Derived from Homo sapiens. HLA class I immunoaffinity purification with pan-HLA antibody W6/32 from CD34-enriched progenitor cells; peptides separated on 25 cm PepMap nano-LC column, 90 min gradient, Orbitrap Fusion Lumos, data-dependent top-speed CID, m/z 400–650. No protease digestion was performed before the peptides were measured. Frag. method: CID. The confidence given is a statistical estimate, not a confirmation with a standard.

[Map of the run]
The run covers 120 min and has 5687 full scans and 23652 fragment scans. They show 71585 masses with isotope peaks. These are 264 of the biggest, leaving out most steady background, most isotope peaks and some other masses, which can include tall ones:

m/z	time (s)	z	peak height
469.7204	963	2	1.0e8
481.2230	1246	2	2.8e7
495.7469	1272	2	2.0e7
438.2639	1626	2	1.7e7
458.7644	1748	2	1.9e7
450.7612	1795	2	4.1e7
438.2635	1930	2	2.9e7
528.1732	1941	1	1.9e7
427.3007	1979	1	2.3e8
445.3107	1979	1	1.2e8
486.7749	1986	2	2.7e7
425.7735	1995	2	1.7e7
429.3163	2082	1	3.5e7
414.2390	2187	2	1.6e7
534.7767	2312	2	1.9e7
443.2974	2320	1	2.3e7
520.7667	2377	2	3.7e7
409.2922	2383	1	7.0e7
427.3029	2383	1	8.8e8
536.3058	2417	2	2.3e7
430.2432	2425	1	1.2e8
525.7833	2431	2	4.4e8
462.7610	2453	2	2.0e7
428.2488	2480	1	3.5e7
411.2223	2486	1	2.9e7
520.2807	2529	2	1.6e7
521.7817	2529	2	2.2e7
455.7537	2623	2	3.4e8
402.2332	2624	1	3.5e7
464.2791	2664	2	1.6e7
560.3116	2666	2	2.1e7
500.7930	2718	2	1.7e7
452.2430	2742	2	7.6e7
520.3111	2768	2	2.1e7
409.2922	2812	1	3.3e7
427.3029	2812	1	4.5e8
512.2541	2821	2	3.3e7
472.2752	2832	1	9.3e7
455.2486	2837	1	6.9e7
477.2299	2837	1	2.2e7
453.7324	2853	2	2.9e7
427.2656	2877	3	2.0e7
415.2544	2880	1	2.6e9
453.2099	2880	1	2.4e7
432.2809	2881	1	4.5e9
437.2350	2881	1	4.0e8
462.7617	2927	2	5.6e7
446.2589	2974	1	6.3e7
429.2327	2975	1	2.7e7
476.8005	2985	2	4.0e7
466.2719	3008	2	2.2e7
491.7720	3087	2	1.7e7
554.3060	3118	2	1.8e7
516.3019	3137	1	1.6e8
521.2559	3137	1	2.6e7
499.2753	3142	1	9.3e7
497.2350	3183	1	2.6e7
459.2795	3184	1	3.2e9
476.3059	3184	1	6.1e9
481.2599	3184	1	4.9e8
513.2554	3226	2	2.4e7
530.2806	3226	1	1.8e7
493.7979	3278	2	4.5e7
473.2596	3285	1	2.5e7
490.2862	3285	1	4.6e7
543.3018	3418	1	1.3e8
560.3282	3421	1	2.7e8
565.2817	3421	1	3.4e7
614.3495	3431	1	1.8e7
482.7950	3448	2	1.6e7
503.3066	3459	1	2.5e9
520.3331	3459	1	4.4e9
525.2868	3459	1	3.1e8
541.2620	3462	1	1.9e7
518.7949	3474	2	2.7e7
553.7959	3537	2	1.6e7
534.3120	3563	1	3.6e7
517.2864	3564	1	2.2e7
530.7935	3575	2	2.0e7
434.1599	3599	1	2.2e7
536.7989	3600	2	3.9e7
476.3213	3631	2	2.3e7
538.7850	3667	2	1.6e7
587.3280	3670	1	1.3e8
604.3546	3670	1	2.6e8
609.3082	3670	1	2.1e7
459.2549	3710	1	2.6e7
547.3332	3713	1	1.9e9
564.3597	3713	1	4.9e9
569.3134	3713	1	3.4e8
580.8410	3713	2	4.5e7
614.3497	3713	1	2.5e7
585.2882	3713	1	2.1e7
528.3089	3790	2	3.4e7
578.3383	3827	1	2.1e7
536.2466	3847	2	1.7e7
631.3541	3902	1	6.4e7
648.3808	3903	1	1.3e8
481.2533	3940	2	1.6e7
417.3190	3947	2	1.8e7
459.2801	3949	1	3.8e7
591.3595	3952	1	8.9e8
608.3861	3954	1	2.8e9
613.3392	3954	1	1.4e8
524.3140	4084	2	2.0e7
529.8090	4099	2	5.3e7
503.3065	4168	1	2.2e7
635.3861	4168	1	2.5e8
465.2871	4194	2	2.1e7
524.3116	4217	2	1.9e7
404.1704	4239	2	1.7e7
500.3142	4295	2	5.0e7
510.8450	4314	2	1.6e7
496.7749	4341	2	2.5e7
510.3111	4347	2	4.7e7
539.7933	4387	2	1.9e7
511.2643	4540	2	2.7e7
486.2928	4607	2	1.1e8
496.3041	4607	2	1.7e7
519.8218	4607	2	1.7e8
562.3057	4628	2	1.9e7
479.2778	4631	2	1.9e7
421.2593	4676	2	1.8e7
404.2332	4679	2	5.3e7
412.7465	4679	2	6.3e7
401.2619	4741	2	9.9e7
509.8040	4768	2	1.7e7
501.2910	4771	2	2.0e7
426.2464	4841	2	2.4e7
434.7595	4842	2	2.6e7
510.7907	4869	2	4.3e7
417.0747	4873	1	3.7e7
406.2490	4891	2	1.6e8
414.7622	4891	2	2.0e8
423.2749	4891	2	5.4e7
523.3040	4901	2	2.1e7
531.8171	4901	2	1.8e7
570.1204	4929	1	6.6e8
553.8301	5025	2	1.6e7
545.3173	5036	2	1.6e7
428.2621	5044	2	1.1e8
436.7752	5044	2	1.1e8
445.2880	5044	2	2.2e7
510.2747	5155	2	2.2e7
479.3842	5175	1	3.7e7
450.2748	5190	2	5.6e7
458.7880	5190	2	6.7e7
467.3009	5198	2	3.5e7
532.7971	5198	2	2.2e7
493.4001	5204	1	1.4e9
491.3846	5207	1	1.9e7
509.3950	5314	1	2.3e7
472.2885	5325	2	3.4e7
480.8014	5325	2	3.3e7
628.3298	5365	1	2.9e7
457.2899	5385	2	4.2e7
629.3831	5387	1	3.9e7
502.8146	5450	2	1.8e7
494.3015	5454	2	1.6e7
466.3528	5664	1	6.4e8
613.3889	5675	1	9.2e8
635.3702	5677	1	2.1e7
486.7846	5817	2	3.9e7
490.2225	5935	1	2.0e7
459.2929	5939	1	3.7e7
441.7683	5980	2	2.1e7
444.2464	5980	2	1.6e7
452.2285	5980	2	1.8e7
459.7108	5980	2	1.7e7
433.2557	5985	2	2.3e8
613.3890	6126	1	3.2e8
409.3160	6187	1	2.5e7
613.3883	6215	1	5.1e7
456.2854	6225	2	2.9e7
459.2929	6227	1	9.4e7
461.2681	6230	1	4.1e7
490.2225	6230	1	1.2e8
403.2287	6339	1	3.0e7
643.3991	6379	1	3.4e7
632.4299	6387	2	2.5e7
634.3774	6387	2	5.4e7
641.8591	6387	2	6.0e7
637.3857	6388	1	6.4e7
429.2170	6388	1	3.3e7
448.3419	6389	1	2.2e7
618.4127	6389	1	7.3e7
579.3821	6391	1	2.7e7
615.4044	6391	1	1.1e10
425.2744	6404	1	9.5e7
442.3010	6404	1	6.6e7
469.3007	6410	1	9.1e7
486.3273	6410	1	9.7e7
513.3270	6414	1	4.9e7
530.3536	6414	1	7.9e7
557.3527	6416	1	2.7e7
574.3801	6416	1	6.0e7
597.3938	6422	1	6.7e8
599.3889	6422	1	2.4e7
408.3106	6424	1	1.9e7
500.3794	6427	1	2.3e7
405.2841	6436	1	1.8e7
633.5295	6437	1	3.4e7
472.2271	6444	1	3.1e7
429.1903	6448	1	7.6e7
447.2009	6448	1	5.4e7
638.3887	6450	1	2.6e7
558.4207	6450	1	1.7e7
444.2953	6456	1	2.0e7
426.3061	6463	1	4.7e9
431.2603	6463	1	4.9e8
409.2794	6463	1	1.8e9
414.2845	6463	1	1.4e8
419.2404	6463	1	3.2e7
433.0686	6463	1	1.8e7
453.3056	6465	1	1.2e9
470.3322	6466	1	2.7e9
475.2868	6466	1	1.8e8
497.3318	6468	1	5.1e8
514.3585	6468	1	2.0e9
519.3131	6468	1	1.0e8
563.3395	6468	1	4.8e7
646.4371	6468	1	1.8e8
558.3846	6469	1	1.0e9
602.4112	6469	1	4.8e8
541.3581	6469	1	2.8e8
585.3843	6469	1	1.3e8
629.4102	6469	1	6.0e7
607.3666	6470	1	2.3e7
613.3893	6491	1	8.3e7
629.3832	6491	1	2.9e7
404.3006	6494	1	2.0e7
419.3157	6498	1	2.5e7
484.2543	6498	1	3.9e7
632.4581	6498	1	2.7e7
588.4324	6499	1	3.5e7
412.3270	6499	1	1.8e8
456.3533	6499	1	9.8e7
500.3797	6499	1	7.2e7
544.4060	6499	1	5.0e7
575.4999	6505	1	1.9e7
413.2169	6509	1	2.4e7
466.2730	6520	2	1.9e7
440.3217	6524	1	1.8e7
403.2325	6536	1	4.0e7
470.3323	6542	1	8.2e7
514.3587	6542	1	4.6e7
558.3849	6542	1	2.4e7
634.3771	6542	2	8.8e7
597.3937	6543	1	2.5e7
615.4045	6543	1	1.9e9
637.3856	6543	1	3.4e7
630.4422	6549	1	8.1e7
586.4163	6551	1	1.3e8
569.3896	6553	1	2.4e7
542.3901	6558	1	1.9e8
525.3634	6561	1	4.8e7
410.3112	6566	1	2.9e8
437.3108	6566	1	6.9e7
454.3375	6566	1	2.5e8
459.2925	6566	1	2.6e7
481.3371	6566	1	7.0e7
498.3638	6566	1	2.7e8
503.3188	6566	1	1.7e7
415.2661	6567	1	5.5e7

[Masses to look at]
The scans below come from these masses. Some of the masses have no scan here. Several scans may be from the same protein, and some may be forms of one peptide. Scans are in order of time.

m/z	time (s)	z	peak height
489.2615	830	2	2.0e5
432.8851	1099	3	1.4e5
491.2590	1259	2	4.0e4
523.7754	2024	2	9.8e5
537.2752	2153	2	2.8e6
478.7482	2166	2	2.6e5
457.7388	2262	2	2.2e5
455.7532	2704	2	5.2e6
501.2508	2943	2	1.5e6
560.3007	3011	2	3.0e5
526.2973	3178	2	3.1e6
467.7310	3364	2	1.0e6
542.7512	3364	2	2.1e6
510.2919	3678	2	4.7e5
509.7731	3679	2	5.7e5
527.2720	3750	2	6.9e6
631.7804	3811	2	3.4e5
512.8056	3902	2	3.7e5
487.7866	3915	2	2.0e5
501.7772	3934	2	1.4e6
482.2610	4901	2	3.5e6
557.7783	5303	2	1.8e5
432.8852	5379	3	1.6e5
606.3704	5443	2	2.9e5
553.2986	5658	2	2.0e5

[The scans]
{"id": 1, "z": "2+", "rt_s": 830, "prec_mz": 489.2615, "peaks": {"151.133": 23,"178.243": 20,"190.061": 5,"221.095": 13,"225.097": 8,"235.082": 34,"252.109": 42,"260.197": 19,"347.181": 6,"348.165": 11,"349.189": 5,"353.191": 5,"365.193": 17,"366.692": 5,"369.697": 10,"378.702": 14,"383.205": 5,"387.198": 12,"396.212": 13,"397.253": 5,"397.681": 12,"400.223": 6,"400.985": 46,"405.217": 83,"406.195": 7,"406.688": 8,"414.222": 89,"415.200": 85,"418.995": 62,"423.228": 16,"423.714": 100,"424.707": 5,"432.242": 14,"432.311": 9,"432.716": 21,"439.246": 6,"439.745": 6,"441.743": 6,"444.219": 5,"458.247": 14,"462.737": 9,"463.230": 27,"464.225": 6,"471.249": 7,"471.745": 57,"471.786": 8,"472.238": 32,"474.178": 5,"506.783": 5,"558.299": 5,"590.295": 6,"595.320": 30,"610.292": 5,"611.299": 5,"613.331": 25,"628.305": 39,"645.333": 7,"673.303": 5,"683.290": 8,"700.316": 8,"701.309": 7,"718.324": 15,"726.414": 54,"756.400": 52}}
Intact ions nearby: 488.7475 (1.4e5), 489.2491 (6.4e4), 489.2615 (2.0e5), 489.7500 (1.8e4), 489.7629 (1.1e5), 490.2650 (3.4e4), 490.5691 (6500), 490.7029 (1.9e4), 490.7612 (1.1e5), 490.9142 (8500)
Peptide call: NHLESHKL
Match probability: 0.99
Next best: nothing close
From: Zinc finger Y-chromosomal protein (ZFY, P08048) (or a close relative)
Fragment ions: 260.197 = y2; 397.253 = y3; 613.331 = y5; 726.414 = y6; 432.242 = y7++; 252.109 = b2; 365.193 = b3; 718.324 = b6; 423.714 = b7++; 595.320 = y5-H2O; 235.082 = b2-NH3; 347.181 = b3-H2O; 348.165 = b3-NH3; 700.316 = b6-H2O; 415.200 = b7-NH3++; 353.191 = int SHK

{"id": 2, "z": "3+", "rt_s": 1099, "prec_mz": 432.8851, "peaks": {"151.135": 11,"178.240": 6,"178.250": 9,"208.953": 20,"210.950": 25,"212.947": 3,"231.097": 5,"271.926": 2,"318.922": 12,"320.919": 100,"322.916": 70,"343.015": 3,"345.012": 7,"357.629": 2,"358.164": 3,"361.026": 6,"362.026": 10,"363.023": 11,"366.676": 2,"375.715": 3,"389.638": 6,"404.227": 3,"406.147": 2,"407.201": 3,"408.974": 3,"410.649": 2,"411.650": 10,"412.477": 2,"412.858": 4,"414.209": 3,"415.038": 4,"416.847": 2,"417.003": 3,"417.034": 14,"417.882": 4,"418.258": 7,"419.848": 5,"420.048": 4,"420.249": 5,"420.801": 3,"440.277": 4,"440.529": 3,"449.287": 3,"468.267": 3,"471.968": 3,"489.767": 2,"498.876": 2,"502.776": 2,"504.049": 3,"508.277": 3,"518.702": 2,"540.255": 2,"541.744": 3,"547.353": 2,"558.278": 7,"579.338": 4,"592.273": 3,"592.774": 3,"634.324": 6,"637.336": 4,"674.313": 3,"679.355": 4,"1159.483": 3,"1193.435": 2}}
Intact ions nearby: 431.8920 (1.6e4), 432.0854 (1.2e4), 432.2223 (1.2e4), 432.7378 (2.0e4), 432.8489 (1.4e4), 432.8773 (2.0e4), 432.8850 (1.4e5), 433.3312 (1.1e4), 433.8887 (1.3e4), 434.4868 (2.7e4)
Peptide call: no confident match

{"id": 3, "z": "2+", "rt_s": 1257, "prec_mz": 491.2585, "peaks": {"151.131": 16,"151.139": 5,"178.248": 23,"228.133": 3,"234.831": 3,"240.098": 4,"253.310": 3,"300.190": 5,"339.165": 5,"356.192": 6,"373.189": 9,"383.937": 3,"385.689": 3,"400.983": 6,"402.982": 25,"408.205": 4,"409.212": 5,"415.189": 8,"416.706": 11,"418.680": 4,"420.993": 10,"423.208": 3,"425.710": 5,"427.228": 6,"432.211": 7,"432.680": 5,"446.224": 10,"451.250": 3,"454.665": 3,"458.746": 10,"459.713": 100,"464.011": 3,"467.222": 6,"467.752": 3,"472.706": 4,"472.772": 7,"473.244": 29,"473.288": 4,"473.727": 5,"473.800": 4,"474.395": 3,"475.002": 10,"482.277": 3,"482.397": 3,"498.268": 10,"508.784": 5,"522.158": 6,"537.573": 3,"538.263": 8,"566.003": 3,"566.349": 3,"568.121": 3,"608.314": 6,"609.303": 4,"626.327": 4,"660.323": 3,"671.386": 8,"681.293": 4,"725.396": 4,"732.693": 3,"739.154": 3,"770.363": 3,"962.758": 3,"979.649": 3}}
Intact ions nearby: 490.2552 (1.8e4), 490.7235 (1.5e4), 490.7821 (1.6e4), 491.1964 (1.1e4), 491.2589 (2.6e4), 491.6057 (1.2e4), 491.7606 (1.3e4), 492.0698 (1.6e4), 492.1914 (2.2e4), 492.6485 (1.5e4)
Peptide call: QQVQAAHSL
Match probability: 0.99
Next best: nothing close
From: Protein SFI1 homolog (SFI1, A8K8P3)
Fragment ions: 427.228 = y4; 498.268 = y5; 725.396 = y7; 356.192 = b3; 626.327 = b6; 425.710 = b8++; 409.212 = y4-H2O; 240.098 = b2-NH3; 339.165 = b3-NH3; 467.222 = b4-NH3; 538.263 = b5-NH3; 608.314 = b6-H2O; 609.303 = b6-NH3; 373.189 = b7-H2O++; 416.706 = b8-H2O++

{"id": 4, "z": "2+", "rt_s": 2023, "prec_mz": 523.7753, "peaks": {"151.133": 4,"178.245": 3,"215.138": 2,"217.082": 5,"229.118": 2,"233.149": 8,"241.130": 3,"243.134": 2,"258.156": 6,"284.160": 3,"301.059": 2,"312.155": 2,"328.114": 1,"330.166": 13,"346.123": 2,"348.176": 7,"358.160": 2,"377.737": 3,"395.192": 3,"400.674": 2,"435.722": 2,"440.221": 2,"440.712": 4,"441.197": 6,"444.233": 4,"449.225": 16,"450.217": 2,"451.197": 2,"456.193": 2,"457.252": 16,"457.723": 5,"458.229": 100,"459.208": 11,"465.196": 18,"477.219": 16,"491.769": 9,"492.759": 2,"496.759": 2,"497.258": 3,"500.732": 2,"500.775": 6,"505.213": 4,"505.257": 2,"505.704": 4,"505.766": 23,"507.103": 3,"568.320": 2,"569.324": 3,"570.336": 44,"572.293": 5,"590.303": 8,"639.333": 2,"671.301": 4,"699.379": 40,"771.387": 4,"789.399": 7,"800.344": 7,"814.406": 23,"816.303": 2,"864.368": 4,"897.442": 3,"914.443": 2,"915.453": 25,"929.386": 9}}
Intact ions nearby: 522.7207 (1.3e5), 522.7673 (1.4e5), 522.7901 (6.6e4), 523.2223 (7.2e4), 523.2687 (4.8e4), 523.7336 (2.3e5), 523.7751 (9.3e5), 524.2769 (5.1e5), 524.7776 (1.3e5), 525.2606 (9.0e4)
Peptide call: TRAQIEDTL
Match probability: 0.99
Next best: nothing close
From: Coiled-coil domain-containing protein 124 (CCDC124, Q96CT7)
Fragment ions: 233.149 = y2; 348.176 = y3; 477.219 = y4; 590.303 = y5; 789.399 = y7; 258.156 = b2; 457.252 = b4; 570.336 = b5; 699.379 = b6; 814.406 = b7; 915.453 = b8; 458.229 = b8++; 215.138 = y2-H2O; 330.166 = y3-H2O; 459.208 = y4-H2O; 572.293 = y5-H2O; 771.387 = y7-H2O; 241.130 = b2-NH3; 440.221 = b4-NH3; 897.442 = b8-H2O; 449.225 = b8-H2O++; 217.082 = int DT; 243.134 = int IE; 328.114 = int EDT-H2O; 346.123 = int EDT; 358.160 = int IED

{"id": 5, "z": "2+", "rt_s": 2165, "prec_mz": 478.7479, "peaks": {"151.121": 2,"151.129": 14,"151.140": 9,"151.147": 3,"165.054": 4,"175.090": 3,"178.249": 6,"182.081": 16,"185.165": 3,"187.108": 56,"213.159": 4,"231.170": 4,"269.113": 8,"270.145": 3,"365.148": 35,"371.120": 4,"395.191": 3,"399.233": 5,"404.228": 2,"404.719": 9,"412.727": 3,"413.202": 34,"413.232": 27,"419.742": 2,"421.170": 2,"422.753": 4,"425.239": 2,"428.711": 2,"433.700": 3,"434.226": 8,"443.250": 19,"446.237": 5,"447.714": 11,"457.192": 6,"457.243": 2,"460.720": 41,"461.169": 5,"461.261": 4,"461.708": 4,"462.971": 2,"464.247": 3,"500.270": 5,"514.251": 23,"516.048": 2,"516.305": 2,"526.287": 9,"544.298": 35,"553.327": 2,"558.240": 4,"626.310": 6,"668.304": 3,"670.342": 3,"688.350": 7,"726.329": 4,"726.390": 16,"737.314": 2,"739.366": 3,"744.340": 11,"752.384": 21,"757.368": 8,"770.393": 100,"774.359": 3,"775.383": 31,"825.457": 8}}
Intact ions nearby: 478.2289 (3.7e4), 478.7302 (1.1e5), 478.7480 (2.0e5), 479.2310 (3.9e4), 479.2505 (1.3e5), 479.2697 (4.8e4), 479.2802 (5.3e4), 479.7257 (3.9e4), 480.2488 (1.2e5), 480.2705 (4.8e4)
Peptide call: IVTETPEPA
Match probability: 0.90
Next best: nothing close
From: Protein CDV3 homolog (CDV3, Q9UKY7)
Fragment ions: 187.108 = y2; 413.202 = y4; 514.251 = y5; 744.340 = y7; 213.159 = b2; 443.250 = b4; 544.298 = b5; 770.393 = b7; 395.191 = y4-H2O; 726.329 = y7-H2O; 425.239 = b4-H2O; 526.287 = b5-H2O; 752.384 = b7-H2O; 185.165 = a2; 516.305 = a5; 457.192 = int ETPE

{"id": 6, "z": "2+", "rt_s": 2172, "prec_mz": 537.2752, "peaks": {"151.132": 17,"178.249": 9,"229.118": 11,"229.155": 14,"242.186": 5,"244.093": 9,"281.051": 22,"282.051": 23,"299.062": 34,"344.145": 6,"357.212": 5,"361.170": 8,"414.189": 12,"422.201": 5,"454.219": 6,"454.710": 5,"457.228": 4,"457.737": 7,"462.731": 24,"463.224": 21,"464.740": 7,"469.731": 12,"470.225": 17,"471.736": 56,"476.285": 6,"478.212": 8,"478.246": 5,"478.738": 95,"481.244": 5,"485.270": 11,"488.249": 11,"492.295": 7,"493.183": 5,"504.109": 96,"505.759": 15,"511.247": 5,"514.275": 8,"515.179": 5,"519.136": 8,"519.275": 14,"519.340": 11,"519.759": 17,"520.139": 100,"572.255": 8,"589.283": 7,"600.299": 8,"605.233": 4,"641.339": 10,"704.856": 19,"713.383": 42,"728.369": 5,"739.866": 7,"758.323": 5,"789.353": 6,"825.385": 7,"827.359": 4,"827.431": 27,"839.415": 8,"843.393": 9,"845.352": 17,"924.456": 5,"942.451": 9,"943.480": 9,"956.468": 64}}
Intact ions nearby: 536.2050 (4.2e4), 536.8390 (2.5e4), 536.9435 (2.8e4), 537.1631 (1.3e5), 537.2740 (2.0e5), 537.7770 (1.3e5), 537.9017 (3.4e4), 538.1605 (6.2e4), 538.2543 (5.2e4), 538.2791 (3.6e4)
Peptide call: KLDQDLNEV
Match probability: 0.99
Next best: nothing close
From: Structural maintenance of chromosomes protein 3 (SMC3, Q9UQE7)
Fragment ions: 361.170 = y3; 589.283 = y5; 242.186 = b2; 357.212 = b3; 485.270 = b4; 600.299 = b5; 713.383 = b6; 827.431 = b7; 956.468 = b8; 478.738 = b8++; 229.118 = y2-H2O; 344.145 = y3-NH3; 457.228 = y4-NH3; 572.255 = y5-NH3; 469.731 = b8-H2O++; 470.225 = b8-NH3++

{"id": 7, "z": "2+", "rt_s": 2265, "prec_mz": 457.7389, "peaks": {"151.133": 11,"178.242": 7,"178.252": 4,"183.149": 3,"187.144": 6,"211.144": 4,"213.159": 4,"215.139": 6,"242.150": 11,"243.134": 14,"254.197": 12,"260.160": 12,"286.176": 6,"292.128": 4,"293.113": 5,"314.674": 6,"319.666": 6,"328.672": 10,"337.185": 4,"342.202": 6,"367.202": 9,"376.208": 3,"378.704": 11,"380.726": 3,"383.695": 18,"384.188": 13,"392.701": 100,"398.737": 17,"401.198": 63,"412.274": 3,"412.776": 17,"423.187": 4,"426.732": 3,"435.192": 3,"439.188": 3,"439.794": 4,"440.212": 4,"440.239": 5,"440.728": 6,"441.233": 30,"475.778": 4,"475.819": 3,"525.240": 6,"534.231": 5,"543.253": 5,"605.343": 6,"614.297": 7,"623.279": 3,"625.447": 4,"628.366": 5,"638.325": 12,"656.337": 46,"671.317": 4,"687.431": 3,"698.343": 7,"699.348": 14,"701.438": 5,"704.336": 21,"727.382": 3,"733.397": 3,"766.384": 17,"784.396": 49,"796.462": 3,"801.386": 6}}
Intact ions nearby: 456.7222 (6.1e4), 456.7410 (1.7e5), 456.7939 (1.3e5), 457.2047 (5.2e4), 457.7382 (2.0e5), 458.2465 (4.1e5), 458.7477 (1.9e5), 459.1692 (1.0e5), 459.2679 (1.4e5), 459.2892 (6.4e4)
Peptide call: LPGLSHQY
Match probability: 0.90
Next best: nothing close
From: DNA repair nuclease/redox regulator APEX1 (APEX1, P27695)
Fragment ions: 534.231 = y4; 704.336 = y6; 801.386 = y7; 401.198 = y7++; 211.144 = b2; 605.343 = b6; 733.397 = b7; 367.202 = b7++; 292.128 = y2-H2O; 293.113 = y2-NH3; 183.149 = a2

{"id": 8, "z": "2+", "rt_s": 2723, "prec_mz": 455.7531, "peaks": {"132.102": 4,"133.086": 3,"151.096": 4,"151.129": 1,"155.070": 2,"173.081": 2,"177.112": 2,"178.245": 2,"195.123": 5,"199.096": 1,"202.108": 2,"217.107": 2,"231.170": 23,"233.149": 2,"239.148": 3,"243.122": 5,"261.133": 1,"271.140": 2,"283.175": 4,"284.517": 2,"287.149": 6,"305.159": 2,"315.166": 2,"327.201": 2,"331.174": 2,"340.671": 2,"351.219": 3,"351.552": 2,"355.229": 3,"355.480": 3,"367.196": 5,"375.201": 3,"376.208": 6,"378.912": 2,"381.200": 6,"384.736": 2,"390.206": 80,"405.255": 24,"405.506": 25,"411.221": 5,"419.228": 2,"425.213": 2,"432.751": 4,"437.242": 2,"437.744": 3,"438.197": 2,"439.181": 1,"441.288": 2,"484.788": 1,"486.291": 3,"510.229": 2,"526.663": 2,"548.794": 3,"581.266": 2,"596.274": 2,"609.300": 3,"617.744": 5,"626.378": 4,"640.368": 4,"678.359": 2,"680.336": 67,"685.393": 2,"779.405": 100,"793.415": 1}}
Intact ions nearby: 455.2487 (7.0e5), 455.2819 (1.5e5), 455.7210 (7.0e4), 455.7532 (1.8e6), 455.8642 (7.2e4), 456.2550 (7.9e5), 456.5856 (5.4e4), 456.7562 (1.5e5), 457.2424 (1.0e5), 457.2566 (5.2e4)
Peptide call: SHIGDAVVI
Match probability: 0.99
Next best: nothing close
From: Proliferating cell nuclear antigen (PCNA, P12004)
Fragment ions: 132.102 = y1; 231.170 = y2; 510.229 = b5; 581.266 = b6; 680.336 = b7; 340.671 = b7++; 779.405 = b8; 390.206 = b8++; 381.200 = b8-H2O++

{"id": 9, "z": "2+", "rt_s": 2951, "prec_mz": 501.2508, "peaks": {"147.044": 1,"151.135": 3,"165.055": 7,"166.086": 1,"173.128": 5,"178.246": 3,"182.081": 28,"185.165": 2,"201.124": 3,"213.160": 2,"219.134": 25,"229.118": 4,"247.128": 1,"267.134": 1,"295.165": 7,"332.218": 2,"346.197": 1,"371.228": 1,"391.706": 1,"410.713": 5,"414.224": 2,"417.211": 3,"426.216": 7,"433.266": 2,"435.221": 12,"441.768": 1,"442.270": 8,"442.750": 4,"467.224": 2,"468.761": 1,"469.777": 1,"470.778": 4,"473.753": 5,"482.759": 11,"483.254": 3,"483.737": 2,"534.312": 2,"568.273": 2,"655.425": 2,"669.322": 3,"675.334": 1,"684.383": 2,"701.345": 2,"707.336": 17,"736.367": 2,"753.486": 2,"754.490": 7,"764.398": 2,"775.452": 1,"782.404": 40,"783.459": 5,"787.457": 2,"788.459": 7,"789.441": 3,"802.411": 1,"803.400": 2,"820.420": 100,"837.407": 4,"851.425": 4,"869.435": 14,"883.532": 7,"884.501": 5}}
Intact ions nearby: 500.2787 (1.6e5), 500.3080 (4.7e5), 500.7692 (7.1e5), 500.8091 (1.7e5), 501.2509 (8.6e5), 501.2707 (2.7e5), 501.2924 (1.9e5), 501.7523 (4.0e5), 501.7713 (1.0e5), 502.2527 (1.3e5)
Peptide call: TPQGPPEIY
Match probability: 0.99
Next best: nothing close
From: Protein CDV3 homolog (CDV3, Q9UKY7)
Fragment ions: 182.081 = y1; 295.165 = y2; 675.334 = y6; 803.400 = y7; 707.336 = b7; 820.420 = b8; 802.411 = b8-H2O

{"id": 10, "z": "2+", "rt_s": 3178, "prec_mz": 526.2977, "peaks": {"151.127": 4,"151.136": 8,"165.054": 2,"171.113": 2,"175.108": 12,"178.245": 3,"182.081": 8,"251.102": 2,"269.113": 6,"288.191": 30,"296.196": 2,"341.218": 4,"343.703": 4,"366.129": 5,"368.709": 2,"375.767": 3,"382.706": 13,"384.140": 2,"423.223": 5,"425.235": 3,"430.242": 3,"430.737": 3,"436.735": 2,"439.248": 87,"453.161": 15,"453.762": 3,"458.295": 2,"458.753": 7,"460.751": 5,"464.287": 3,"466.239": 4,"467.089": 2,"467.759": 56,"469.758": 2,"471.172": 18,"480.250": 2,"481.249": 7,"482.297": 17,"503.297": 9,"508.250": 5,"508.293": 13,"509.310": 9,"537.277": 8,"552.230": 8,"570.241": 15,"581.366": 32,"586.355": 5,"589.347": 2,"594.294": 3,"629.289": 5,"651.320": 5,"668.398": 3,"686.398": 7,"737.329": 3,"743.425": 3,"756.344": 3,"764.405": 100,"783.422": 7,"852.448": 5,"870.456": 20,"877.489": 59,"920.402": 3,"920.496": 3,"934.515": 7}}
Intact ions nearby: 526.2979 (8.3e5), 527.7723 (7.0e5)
Peptide call: HQSLAGGIIGV
Match probability: 0.99
Next best: nothing close
From: Heterogeneous nuclear ribonucleoprotein K (HNRNPK, P61978)
Fragment ions: 175.108 = y2; 288.191 = y3; 458.295 = y5; 586.355 = y7; 466.239 = b4; 537.277 = b5; 594.294 = b6; 651.320 = b7; 764.405 = b8; 382.706 = b8++; 877.489 = b9; 439.248 = b9++; 934.515 = b10; 467.759 = b10++; 430.242 = b9-H2O++; 430.737 = b9-NH3++; 458.753 = b10-H2O++; 171.113 = int GI; 341.218 = int GGII

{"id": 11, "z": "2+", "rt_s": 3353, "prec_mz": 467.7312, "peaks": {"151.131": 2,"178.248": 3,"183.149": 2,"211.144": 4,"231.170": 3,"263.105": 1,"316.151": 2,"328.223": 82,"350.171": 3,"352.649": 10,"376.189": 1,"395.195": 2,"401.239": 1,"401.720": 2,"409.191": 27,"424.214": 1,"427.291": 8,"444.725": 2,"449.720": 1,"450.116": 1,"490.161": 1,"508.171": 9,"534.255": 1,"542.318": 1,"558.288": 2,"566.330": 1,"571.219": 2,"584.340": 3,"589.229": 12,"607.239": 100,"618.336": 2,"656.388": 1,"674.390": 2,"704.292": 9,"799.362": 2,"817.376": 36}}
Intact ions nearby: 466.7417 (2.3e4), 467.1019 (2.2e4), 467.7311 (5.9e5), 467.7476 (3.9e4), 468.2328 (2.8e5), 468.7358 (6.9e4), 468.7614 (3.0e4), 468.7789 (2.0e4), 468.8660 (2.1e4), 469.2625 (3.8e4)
Peptide call: SM(ox)SADVPLV
Match probability: 0.99
Next best: nothing close
From: Proliferating cell nuclear antigen (PCNA, P12004)
Fragment ions: 231.170 = y2; 328.223 = y3; 427.291 = y4; 542.318 = y5; 508.171 = b5; 607.239 = b6; 704.292 = b7; 817.376 = b8; 490.161 = b5-H2O; 589.229 = b6-H2O; 799.362 = b8-H2O; 183.149 = int PL-CO; 211.144 = int PL

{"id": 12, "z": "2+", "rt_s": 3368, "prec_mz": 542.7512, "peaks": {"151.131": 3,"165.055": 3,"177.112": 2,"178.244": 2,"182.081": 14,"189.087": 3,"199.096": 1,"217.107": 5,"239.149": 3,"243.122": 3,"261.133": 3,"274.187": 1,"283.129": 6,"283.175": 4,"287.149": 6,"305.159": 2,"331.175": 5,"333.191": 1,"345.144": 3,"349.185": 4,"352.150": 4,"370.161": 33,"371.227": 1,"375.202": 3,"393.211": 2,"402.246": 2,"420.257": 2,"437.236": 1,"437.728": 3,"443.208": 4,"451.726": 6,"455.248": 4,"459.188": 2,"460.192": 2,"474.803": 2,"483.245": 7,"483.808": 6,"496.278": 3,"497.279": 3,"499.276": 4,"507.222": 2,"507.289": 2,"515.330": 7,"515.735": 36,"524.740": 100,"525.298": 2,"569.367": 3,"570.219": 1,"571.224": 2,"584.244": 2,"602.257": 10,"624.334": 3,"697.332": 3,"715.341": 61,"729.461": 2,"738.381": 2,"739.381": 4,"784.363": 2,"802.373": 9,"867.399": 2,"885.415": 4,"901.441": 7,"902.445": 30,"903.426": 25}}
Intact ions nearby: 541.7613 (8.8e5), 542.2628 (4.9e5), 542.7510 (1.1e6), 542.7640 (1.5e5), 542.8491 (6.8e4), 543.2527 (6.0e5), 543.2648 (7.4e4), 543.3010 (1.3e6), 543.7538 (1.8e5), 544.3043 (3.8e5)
Peptide call: EPNNFISTY
Match probability: 0.99
Next best: nothing close
From: Ribonuclease P protein subunit p40 (RPP40, O75818)
Fragment ions: 182.081 = y1; 283.129 = y2; 370.161 = y3; 483.245 = y4; 602.257 = b5; 715.341 = b6; 802.373 = b7; 903.426 = b8; 352.150 = y3-H2O; 584.244 = b5-H2O; 697.332 = b6-H2O; 784.363 = b7-H2O; 885.415 = b8-H2O; 375.202 = int NFI

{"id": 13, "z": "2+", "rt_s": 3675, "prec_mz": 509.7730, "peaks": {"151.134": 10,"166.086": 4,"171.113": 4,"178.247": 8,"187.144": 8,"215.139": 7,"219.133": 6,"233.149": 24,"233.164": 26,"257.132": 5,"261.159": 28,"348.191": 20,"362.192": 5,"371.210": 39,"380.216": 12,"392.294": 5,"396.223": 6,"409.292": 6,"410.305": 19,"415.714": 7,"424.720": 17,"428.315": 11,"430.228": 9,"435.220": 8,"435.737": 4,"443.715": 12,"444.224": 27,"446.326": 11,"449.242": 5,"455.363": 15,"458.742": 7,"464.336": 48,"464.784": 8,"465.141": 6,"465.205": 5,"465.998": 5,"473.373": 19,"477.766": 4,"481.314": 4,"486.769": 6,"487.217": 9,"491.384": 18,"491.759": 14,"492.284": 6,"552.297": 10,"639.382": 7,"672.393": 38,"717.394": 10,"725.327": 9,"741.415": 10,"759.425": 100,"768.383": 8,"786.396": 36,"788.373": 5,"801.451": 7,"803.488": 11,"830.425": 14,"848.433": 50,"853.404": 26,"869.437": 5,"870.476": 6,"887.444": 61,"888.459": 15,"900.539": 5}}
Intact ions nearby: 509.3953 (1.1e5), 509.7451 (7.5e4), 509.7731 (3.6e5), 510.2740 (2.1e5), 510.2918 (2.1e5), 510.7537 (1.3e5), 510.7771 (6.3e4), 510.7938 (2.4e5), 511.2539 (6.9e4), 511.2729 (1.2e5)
Peptide call: AVMLHSFTL
Match probability: 0.99
Next best: nothing close
From: Pre-mRNA-processing factor 19 (PRPF19, Q9UMS4)
Fragment ions: 233.149 = y2; 380.216 = y3; 717.394 = y6; 848.433 = y7; 424.720 = y7++; 171.113 = b2; 552.297 = b5; 786.396 = b7; 887.444 = b8; 444.224 = b8++; 215.139 = y2-H2O; 449.242 = y4-H2O; 830.425 = y7-H2O; 415.714 = y7-H2O++; 768.383 = b7-H2O; 869.437 = b8-H2O; 435.220 = b8-H2O++
Likely co-fragmented peptide: FLSPDKLSL (2+, m/z 510.29): 219.133 = y2; 261.159 = b2; 348.191 = b3; 672.393 = y6; 759.425 = y7; 801.451 = b7

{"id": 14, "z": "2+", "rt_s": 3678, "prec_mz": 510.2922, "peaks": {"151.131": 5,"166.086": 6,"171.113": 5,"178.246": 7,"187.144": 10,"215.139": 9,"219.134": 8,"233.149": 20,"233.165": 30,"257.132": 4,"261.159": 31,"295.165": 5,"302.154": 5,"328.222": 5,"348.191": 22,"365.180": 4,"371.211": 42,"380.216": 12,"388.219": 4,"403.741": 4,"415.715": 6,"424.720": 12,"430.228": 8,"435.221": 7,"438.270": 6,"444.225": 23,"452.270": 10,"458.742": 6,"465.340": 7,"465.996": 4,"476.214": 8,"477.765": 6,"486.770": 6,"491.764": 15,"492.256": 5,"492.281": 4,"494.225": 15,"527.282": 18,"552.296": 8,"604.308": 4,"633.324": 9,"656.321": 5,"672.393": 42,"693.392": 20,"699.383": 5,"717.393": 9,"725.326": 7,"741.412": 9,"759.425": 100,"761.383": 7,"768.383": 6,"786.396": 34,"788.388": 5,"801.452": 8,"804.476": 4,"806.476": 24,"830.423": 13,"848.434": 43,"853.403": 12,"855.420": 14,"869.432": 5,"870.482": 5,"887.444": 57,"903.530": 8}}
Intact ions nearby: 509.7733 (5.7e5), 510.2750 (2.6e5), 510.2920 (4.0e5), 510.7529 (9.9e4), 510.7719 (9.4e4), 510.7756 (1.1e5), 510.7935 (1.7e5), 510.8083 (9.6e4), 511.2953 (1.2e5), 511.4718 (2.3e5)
Peptide call: FLSPDKLSL
Match probability: 0.90
Next best: nothing close
From: DnaJ homolog subfamily A member 1 (DNAJA1, P31689)
Fragment ions: 219.134 = y2; 672.393 = y6; 759.425 = y7; 380.216 = y7++; 261.159 = b2; 348.191 = b3; 801.452 = b7; 741.412 = y7-H2O; 371.211 = y7-H2O++; 233.165 = a2
Likely co-fragmented peptide: AVMLHSFTL (2+, m/z 509.77): 171.113 = b2; 233.149 = y2; 302.154 = b3; 552.296 = b5; 604.308 = y5; 717.393 = y6; 786.396 = b7; 848.434 = y7; 887.444 = b8

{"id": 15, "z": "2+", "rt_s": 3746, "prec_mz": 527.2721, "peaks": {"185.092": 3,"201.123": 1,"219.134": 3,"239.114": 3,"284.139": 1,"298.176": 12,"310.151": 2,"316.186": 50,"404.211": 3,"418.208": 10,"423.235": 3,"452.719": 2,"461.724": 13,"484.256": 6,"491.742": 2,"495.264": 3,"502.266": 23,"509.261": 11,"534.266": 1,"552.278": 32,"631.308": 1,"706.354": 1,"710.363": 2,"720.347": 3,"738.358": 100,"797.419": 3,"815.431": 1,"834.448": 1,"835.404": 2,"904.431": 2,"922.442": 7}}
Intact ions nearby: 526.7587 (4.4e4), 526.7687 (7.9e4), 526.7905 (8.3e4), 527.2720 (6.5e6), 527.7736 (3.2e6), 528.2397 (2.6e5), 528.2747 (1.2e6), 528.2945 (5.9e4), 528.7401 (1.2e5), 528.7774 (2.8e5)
Peptide call: THALEWPSL
Match probability: 0.99
Next best: nothing close
From: Histone-binding protein RBBP4 (RBBP4, Q09028)
Fragment ions: 219.134 = y2; 316.186 = y3; 502.266 = y4; 631.308 = y5; 815.431 = y7; 239.114 = b2; 310.151 = b3; 423.235 = b4; 552.278 = b5; 738.358 = b6; 835.404 = b7; 418.208 = b7++; 922.442 = b8; 461.724 = b8++; 201.123 = y2-H2O; 298.176 = y3-H2O; 484.256 = y4-H2O; 797.419 = y7-H2O; 534.266 = b5-H2O; 720.347 = b6-H2O; 904.431 = b8-H2O; 452.719 = b8-H2O++; 710.363 = a6; 185.092 = int PS; 284.139 = int WP

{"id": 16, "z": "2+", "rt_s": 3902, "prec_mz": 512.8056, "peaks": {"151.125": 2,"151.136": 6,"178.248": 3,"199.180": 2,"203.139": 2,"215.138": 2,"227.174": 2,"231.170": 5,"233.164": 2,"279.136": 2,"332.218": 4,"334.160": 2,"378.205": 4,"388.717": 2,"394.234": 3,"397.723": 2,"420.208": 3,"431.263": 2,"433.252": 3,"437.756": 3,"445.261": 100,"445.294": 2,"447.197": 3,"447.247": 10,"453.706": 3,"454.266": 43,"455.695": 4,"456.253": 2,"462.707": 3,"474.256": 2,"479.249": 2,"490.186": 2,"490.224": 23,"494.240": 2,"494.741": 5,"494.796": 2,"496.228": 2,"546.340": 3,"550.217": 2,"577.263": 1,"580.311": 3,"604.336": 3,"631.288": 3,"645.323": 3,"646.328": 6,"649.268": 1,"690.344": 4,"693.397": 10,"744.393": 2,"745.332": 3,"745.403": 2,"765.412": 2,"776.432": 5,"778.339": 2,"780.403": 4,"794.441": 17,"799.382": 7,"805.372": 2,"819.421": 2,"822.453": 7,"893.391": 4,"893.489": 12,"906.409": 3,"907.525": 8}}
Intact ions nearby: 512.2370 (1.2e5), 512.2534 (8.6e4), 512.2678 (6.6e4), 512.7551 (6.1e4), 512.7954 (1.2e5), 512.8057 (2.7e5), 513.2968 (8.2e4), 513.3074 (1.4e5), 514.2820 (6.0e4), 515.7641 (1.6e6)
Peptide call: HLTEVLTLV
Match probability: 0.55
Next best: ELSHLLTLV (0.10); something unlisted (0.35)
More than one sequence is compatible with the scan.
From: GDH/6PGL endoplasmic bifunctional protein (H6PD, O95479), if the peptide is right
Fragment ions for the first candidate: 231.170 = y2; 332.218 = y3; 580.311 = b5; 693.397 = b6; 794.441 = b7; 397.723 = b7++; 907.525 = b8; 454.266 = b8++; 776.432 = b7-H2O; 388.717 = b7-H2O++; 445.261 = b8-H2O++; 215.138 = int LT
Likely co-fragmented peptide: FLDNSLDTV (2+, m/z 512.25): 334.160 = y3; 447.247 = y4; 577.263 = b5; 690.344 = b6; 805.372 = b7

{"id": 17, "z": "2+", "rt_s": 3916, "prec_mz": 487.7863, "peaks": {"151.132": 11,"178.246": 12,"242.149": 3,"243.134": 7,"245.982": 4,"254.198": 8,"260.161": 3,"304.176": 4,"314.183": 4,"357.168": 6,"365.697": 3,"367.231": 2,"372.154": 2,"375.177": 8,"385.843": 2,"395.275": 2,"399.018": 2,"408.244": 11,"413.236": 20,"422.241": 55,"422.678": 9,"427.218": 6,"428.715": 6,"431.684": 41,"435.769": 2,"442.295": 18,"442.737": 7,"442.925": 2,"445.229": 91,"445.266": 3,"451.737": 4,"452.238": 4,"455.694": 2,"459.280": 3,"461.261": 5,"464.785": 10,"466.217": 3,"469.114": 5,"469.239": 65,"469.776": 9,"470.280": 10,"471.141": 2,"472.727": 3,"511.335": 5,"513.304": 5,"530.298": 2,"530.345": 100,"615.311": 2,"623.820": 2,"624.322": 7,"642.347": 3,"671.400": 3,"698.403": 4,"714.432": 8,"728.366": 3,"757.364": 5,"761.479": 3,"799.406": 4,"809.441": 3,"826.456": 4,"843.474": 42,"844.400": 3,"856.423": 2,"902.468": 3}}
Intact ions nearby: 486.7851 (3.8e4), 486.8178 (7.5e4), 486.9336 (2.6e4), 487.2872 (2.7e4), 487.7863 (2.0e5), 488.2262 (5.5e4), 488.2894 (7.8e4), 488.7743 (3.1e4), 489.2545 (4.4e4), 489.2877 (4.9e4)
Peptide call: FRLLPSEL
Match probability: 0.95
Next best: nothing close
From: Protein BTG1 (BTG1, P62324)
Fragment ions: 445.229 = y4; 671.400 = y6; 304.176 = b2; 530.345 = b4; 714.432 = b6; 843.474 = b7; 422.241 = b7++; 243.134 = y2-H2O; 427.218 = y4-H2O; 826.456 = b7-NH3; 413.236 = b7-H2O++

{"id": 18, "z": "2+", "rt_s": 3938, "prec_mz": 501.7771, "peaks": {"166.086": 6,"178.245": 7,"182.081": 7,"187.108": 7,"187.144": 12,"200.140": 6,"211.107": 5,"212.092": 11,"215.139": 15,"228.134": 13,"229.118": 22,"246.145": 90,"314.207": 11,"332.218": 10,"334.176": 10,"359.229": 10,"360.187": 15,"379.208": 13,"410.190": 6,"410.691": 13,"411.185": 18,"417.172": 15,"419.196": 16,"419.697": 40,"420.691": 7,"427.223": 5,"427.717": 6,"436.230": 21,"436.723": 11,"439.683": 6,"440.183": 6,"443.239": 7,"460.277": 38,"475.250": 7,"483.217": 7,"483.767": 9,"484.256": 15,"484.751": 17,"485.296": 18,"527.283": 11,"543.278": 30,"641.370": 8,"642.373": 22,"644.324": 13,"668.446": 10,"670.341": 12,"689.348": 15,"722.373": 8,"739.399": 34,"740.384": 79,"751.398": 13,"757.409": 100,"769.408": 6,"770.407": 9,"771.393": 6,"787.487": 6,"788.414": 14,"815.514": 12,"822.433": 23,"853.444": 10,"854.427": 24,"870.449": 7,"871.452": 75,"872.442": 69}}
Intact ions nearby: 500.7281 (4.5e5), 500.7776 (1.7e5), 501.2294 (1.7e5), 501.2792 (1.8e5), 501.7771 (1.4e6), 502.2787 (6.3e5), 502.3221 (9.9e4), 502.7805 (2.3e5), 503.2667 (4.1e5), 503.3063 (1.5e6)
Peptide call: TLVDNTINL
Match probability: 0.99
Next best: nothing close
From: Probable helicase senataxin (SETX, Q7Z333)
Fragment ions: 246.145 = y2; 359.229 = y3; 460.277 = y4; 689.348 = y6; 788.414 = y7; 215.139 = b2; 314.207 = b3; 543.278 = b5; 644.324 = b6; 757.409 = b7; 871.452 = b8; 228.134 = y2-H2O; 229.118 = y2-NH3; 770.407 = y7-H2O; 771.393 = y7-NH3; 739.399 = b7-H2O; 740.384 = b7-NH3; 853.444 = b8-H2O; 854.427 = b8-NH3; 187.144 = a2

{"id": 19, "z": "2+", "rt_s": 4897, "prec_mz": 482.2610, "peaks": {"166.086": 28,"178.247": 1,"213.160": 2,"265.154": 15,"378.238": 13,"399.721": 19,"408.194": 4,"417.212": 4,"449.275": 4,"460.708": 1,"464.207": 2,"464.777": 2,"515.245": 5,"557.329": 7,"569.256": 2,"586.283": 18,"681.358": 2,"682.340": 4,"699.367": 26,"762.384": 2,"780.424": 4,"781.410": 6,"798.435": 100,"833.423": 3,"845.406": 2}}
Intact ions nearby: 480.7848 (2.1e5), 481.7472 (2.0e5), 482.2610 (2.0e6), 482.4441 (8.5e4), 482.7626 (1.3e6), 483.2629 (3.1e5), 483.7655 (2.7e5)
Peptide call: NADTLALVF
Match probability: 0.99
Next best: nothing close
From: Proliferating cell nuclear antigen (PCNA, P12004)
Fragment ions: 166.086 = y1; 265.154 = y2; 378.238 = y3; 449.275 = y4; 515.245 = b5; 586.283 = b6; 699.367 = b7; 798.435 = b8; 569.256 = b6-NH3; 681.358 = b7-H2O; 682.340 = b7-NH3; 780.424 = b8-H2O; 781.410 = b8-NH3; 213.160 = int LV
Likely co-fragmented peptide: M(ox)LFPGSIAL (2+, m/z 482.76): 408.194 = b3; 557.329 = y6; 762.384 = b7; 833.423 = b8

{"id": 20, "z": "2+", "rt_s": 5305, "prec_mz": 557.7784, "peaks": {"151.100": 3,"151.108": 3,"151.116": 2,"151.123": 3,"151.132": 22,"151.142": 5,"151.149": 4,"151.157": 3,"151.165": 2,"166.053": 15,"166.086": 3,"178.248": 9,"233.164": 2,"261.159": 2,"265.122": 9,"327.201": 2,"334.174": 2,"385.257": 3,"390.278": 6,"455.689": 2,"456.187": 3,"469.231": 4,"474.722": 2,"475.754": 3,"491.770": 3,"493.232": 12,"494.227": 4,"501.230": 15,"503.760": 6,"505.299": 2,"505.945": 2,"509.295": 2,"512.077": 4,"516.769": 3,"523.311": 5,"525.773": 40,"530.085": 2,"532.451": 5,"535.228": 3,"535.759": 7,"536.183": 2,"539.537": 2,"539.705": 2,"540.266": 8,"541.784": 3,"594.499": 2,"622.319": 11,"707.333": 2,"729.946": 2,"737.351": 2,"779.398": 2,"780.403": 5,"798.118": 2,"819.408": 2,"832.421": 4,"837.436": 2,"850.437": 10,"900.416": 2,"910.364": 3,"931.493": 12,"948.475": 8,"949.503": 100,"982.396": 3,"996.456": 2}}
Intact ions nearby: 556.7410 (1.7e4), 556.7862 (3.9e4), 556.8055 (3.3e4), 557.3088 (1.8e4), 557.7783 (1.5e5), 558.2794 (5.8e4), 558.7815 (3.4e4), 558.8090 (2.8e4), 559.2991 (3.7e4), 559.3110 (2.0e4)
Peptide call: TPFLYDLVM(ox)
Match probability: 0.99
Next best: nothing close
From: Histone-binding protein RBBP4 (RBBP4, Q09028) (or a close relative)
Fragment ions: 166.053 = y1; 265.122 = y2; 493.232 = y4; 622.319 = b5; 737.351 = b6; 850.437 = b7; 949.503 = b8; 832.421 = b7-H2O; 931.493 = b8-H2O; 233.164 = int FL-CO; 261.159 = int FL

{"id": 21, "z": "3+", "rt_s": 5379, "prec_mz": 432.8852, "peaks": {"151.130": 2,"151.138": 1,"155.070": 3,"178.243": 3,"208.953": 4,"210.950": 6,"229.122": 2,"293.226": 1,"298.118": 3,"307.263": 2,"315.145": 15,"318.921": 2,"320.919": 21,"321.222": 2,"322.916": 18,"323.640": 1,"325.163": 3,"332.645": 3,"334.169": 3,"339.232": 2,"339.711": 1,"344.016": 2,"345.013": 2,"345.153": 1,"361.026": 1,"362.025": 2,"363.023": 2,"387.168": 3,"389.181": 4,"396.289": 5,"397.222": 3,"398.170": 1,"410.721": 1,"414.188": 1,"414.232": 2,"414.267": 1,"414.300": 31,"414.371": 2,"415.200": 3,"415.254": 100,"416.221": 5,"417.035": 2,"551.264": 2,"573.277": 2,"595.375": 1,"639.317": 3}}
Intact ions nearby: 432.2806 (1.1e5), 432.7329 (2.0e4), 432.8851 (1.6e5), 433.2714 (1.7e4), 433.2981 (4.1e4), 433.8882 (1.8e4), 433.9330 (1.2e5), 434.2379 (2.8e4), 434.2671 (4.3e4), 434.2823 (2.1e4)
Peptide call: no confident match

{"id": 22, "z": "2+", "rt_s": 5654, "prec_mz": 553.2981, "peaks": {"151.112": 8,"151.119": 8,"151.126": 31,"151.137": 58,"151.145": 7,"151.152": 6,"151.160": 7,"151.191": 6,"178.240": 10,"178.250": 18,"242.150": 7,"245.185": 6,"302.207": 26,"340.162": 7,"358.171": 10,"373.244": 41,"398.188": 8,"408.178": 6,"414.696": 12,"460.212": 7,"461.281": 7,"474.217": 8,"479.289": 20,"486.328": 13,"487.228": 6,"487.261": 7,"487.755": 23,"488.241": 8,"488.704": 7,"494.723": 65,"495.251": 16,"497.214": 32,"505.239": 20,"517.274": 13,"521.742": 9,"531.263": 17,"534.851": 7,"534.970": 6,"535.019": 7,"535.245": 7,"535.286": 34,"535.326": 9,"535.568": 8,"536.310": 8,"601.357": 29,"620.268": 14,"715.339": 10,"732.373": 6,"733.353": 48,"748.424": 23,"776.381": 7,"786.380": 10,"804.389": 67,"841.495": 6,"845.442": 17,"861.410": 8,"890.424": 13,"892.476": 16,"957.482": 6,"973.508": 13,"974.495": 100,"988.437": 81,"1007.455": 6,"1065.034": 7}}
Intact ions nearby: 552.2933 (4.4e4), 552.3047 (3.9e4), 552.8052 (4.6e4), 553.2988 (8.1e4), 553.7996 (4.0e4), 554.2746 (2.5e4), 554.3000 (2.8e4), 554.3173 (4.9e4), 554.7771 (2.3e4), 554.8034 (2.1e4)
Peptide call: GGVGSFDIAGLL
Match probability: 0.99
Next best: nothing close
From: Small glutamine-rich tetratricopeptide repeat-containing protein alpha (SGTA, O43765)
Fragment ions: 245.185 = y2; 302.207 = y3; 373.244 = y4; 486.328 = y5; 601.357 = y6; 748.424 = y7; 892.476 = y9; 358.171 = b5; 505.239 = b6; 620.268 = b7; 733.353 = b8; 804.389 = b9; 861.410 = b10; 974.495 = b11; 340.162 = b5-H2O; 487.228 = b6-H2O; 715.339 = b8-H2O; 786.380 = b9-H2O; 242.150 = int IAG

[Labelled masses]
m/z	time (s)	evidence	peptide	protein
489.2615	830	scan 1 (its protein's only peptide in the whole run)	NHLESHKL	ZFY (or a close relative) (rests on one peptide)
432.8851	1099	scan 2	no label	-
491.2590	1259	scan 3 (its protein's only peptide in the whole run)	QQVQAAHSL	SFI1 (rests on one peptide)
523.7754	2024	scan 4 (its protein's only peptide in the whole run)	TRAQIEDTL	CCDC124 (rests on one peptide)
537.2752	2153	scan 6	KLDQDLNEV	SMC3
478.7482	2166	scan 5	IVTETPEPA	CDV3
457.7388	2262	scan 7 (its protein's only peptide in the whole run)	LPGLSHQY	APEX1 (rests on one peptide)
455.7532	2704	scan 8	SHIGDAVVI	PCNA
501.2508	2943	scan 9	TPQGPPEIY	CDV3
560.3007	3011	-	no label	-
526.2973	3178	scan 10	HQSLAGGIIGV	HNRNPK
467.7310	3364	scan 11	SM(ox)SADVPLV	PCNA
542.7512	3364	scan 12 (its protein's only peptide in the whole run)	EPNNFISTY	RPP40 (rests on one peptide)
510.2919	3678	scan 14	FLSPDKLSL	DNAJA1
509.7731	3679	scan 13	AVMLHSFTL	PRPF19
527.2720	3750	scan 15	THALEWPSL	RBBP4
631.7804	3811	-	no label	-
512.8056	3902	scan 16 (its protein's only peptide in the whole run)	HLTEVLTLV (uncertain)	H6PD, if the peptide is right (rests on one peptide)
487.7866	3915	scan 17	FRLLPSEL	BTG1
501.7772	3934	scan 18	TLVDNTINL	SETX
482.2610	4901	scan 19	NADTLALVF	PCNA
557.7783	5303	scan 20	TPFLYDLVM(ox)	RBBP4 (or a close relative)
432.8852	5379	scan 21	no label	-
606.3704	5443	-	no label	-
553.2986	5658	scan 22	GGVGSFDIAGLL	SGTA

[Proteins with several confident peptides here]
- Scans 5 and 9: 2 peptides of Protein CDV3 homolog (CDV3, Q9UKY7). These scans cover residues 155-163 and 182-190 of its 258 residues.
- Scans 8, 11 and 19: 3 peptides of Proliferating cell nuclear antigen (PCNA, P12004). These scans cover residues 95-103, 152-160 and 228-236 of its 261 residues.
- Scans 15 and 20: 2 peptides of Histone-binding protein RBBP4 (RBBP4, Q09028). These scans cover residues 28-45 of its 425 residues. 1 of the peptides could also come from a close relative.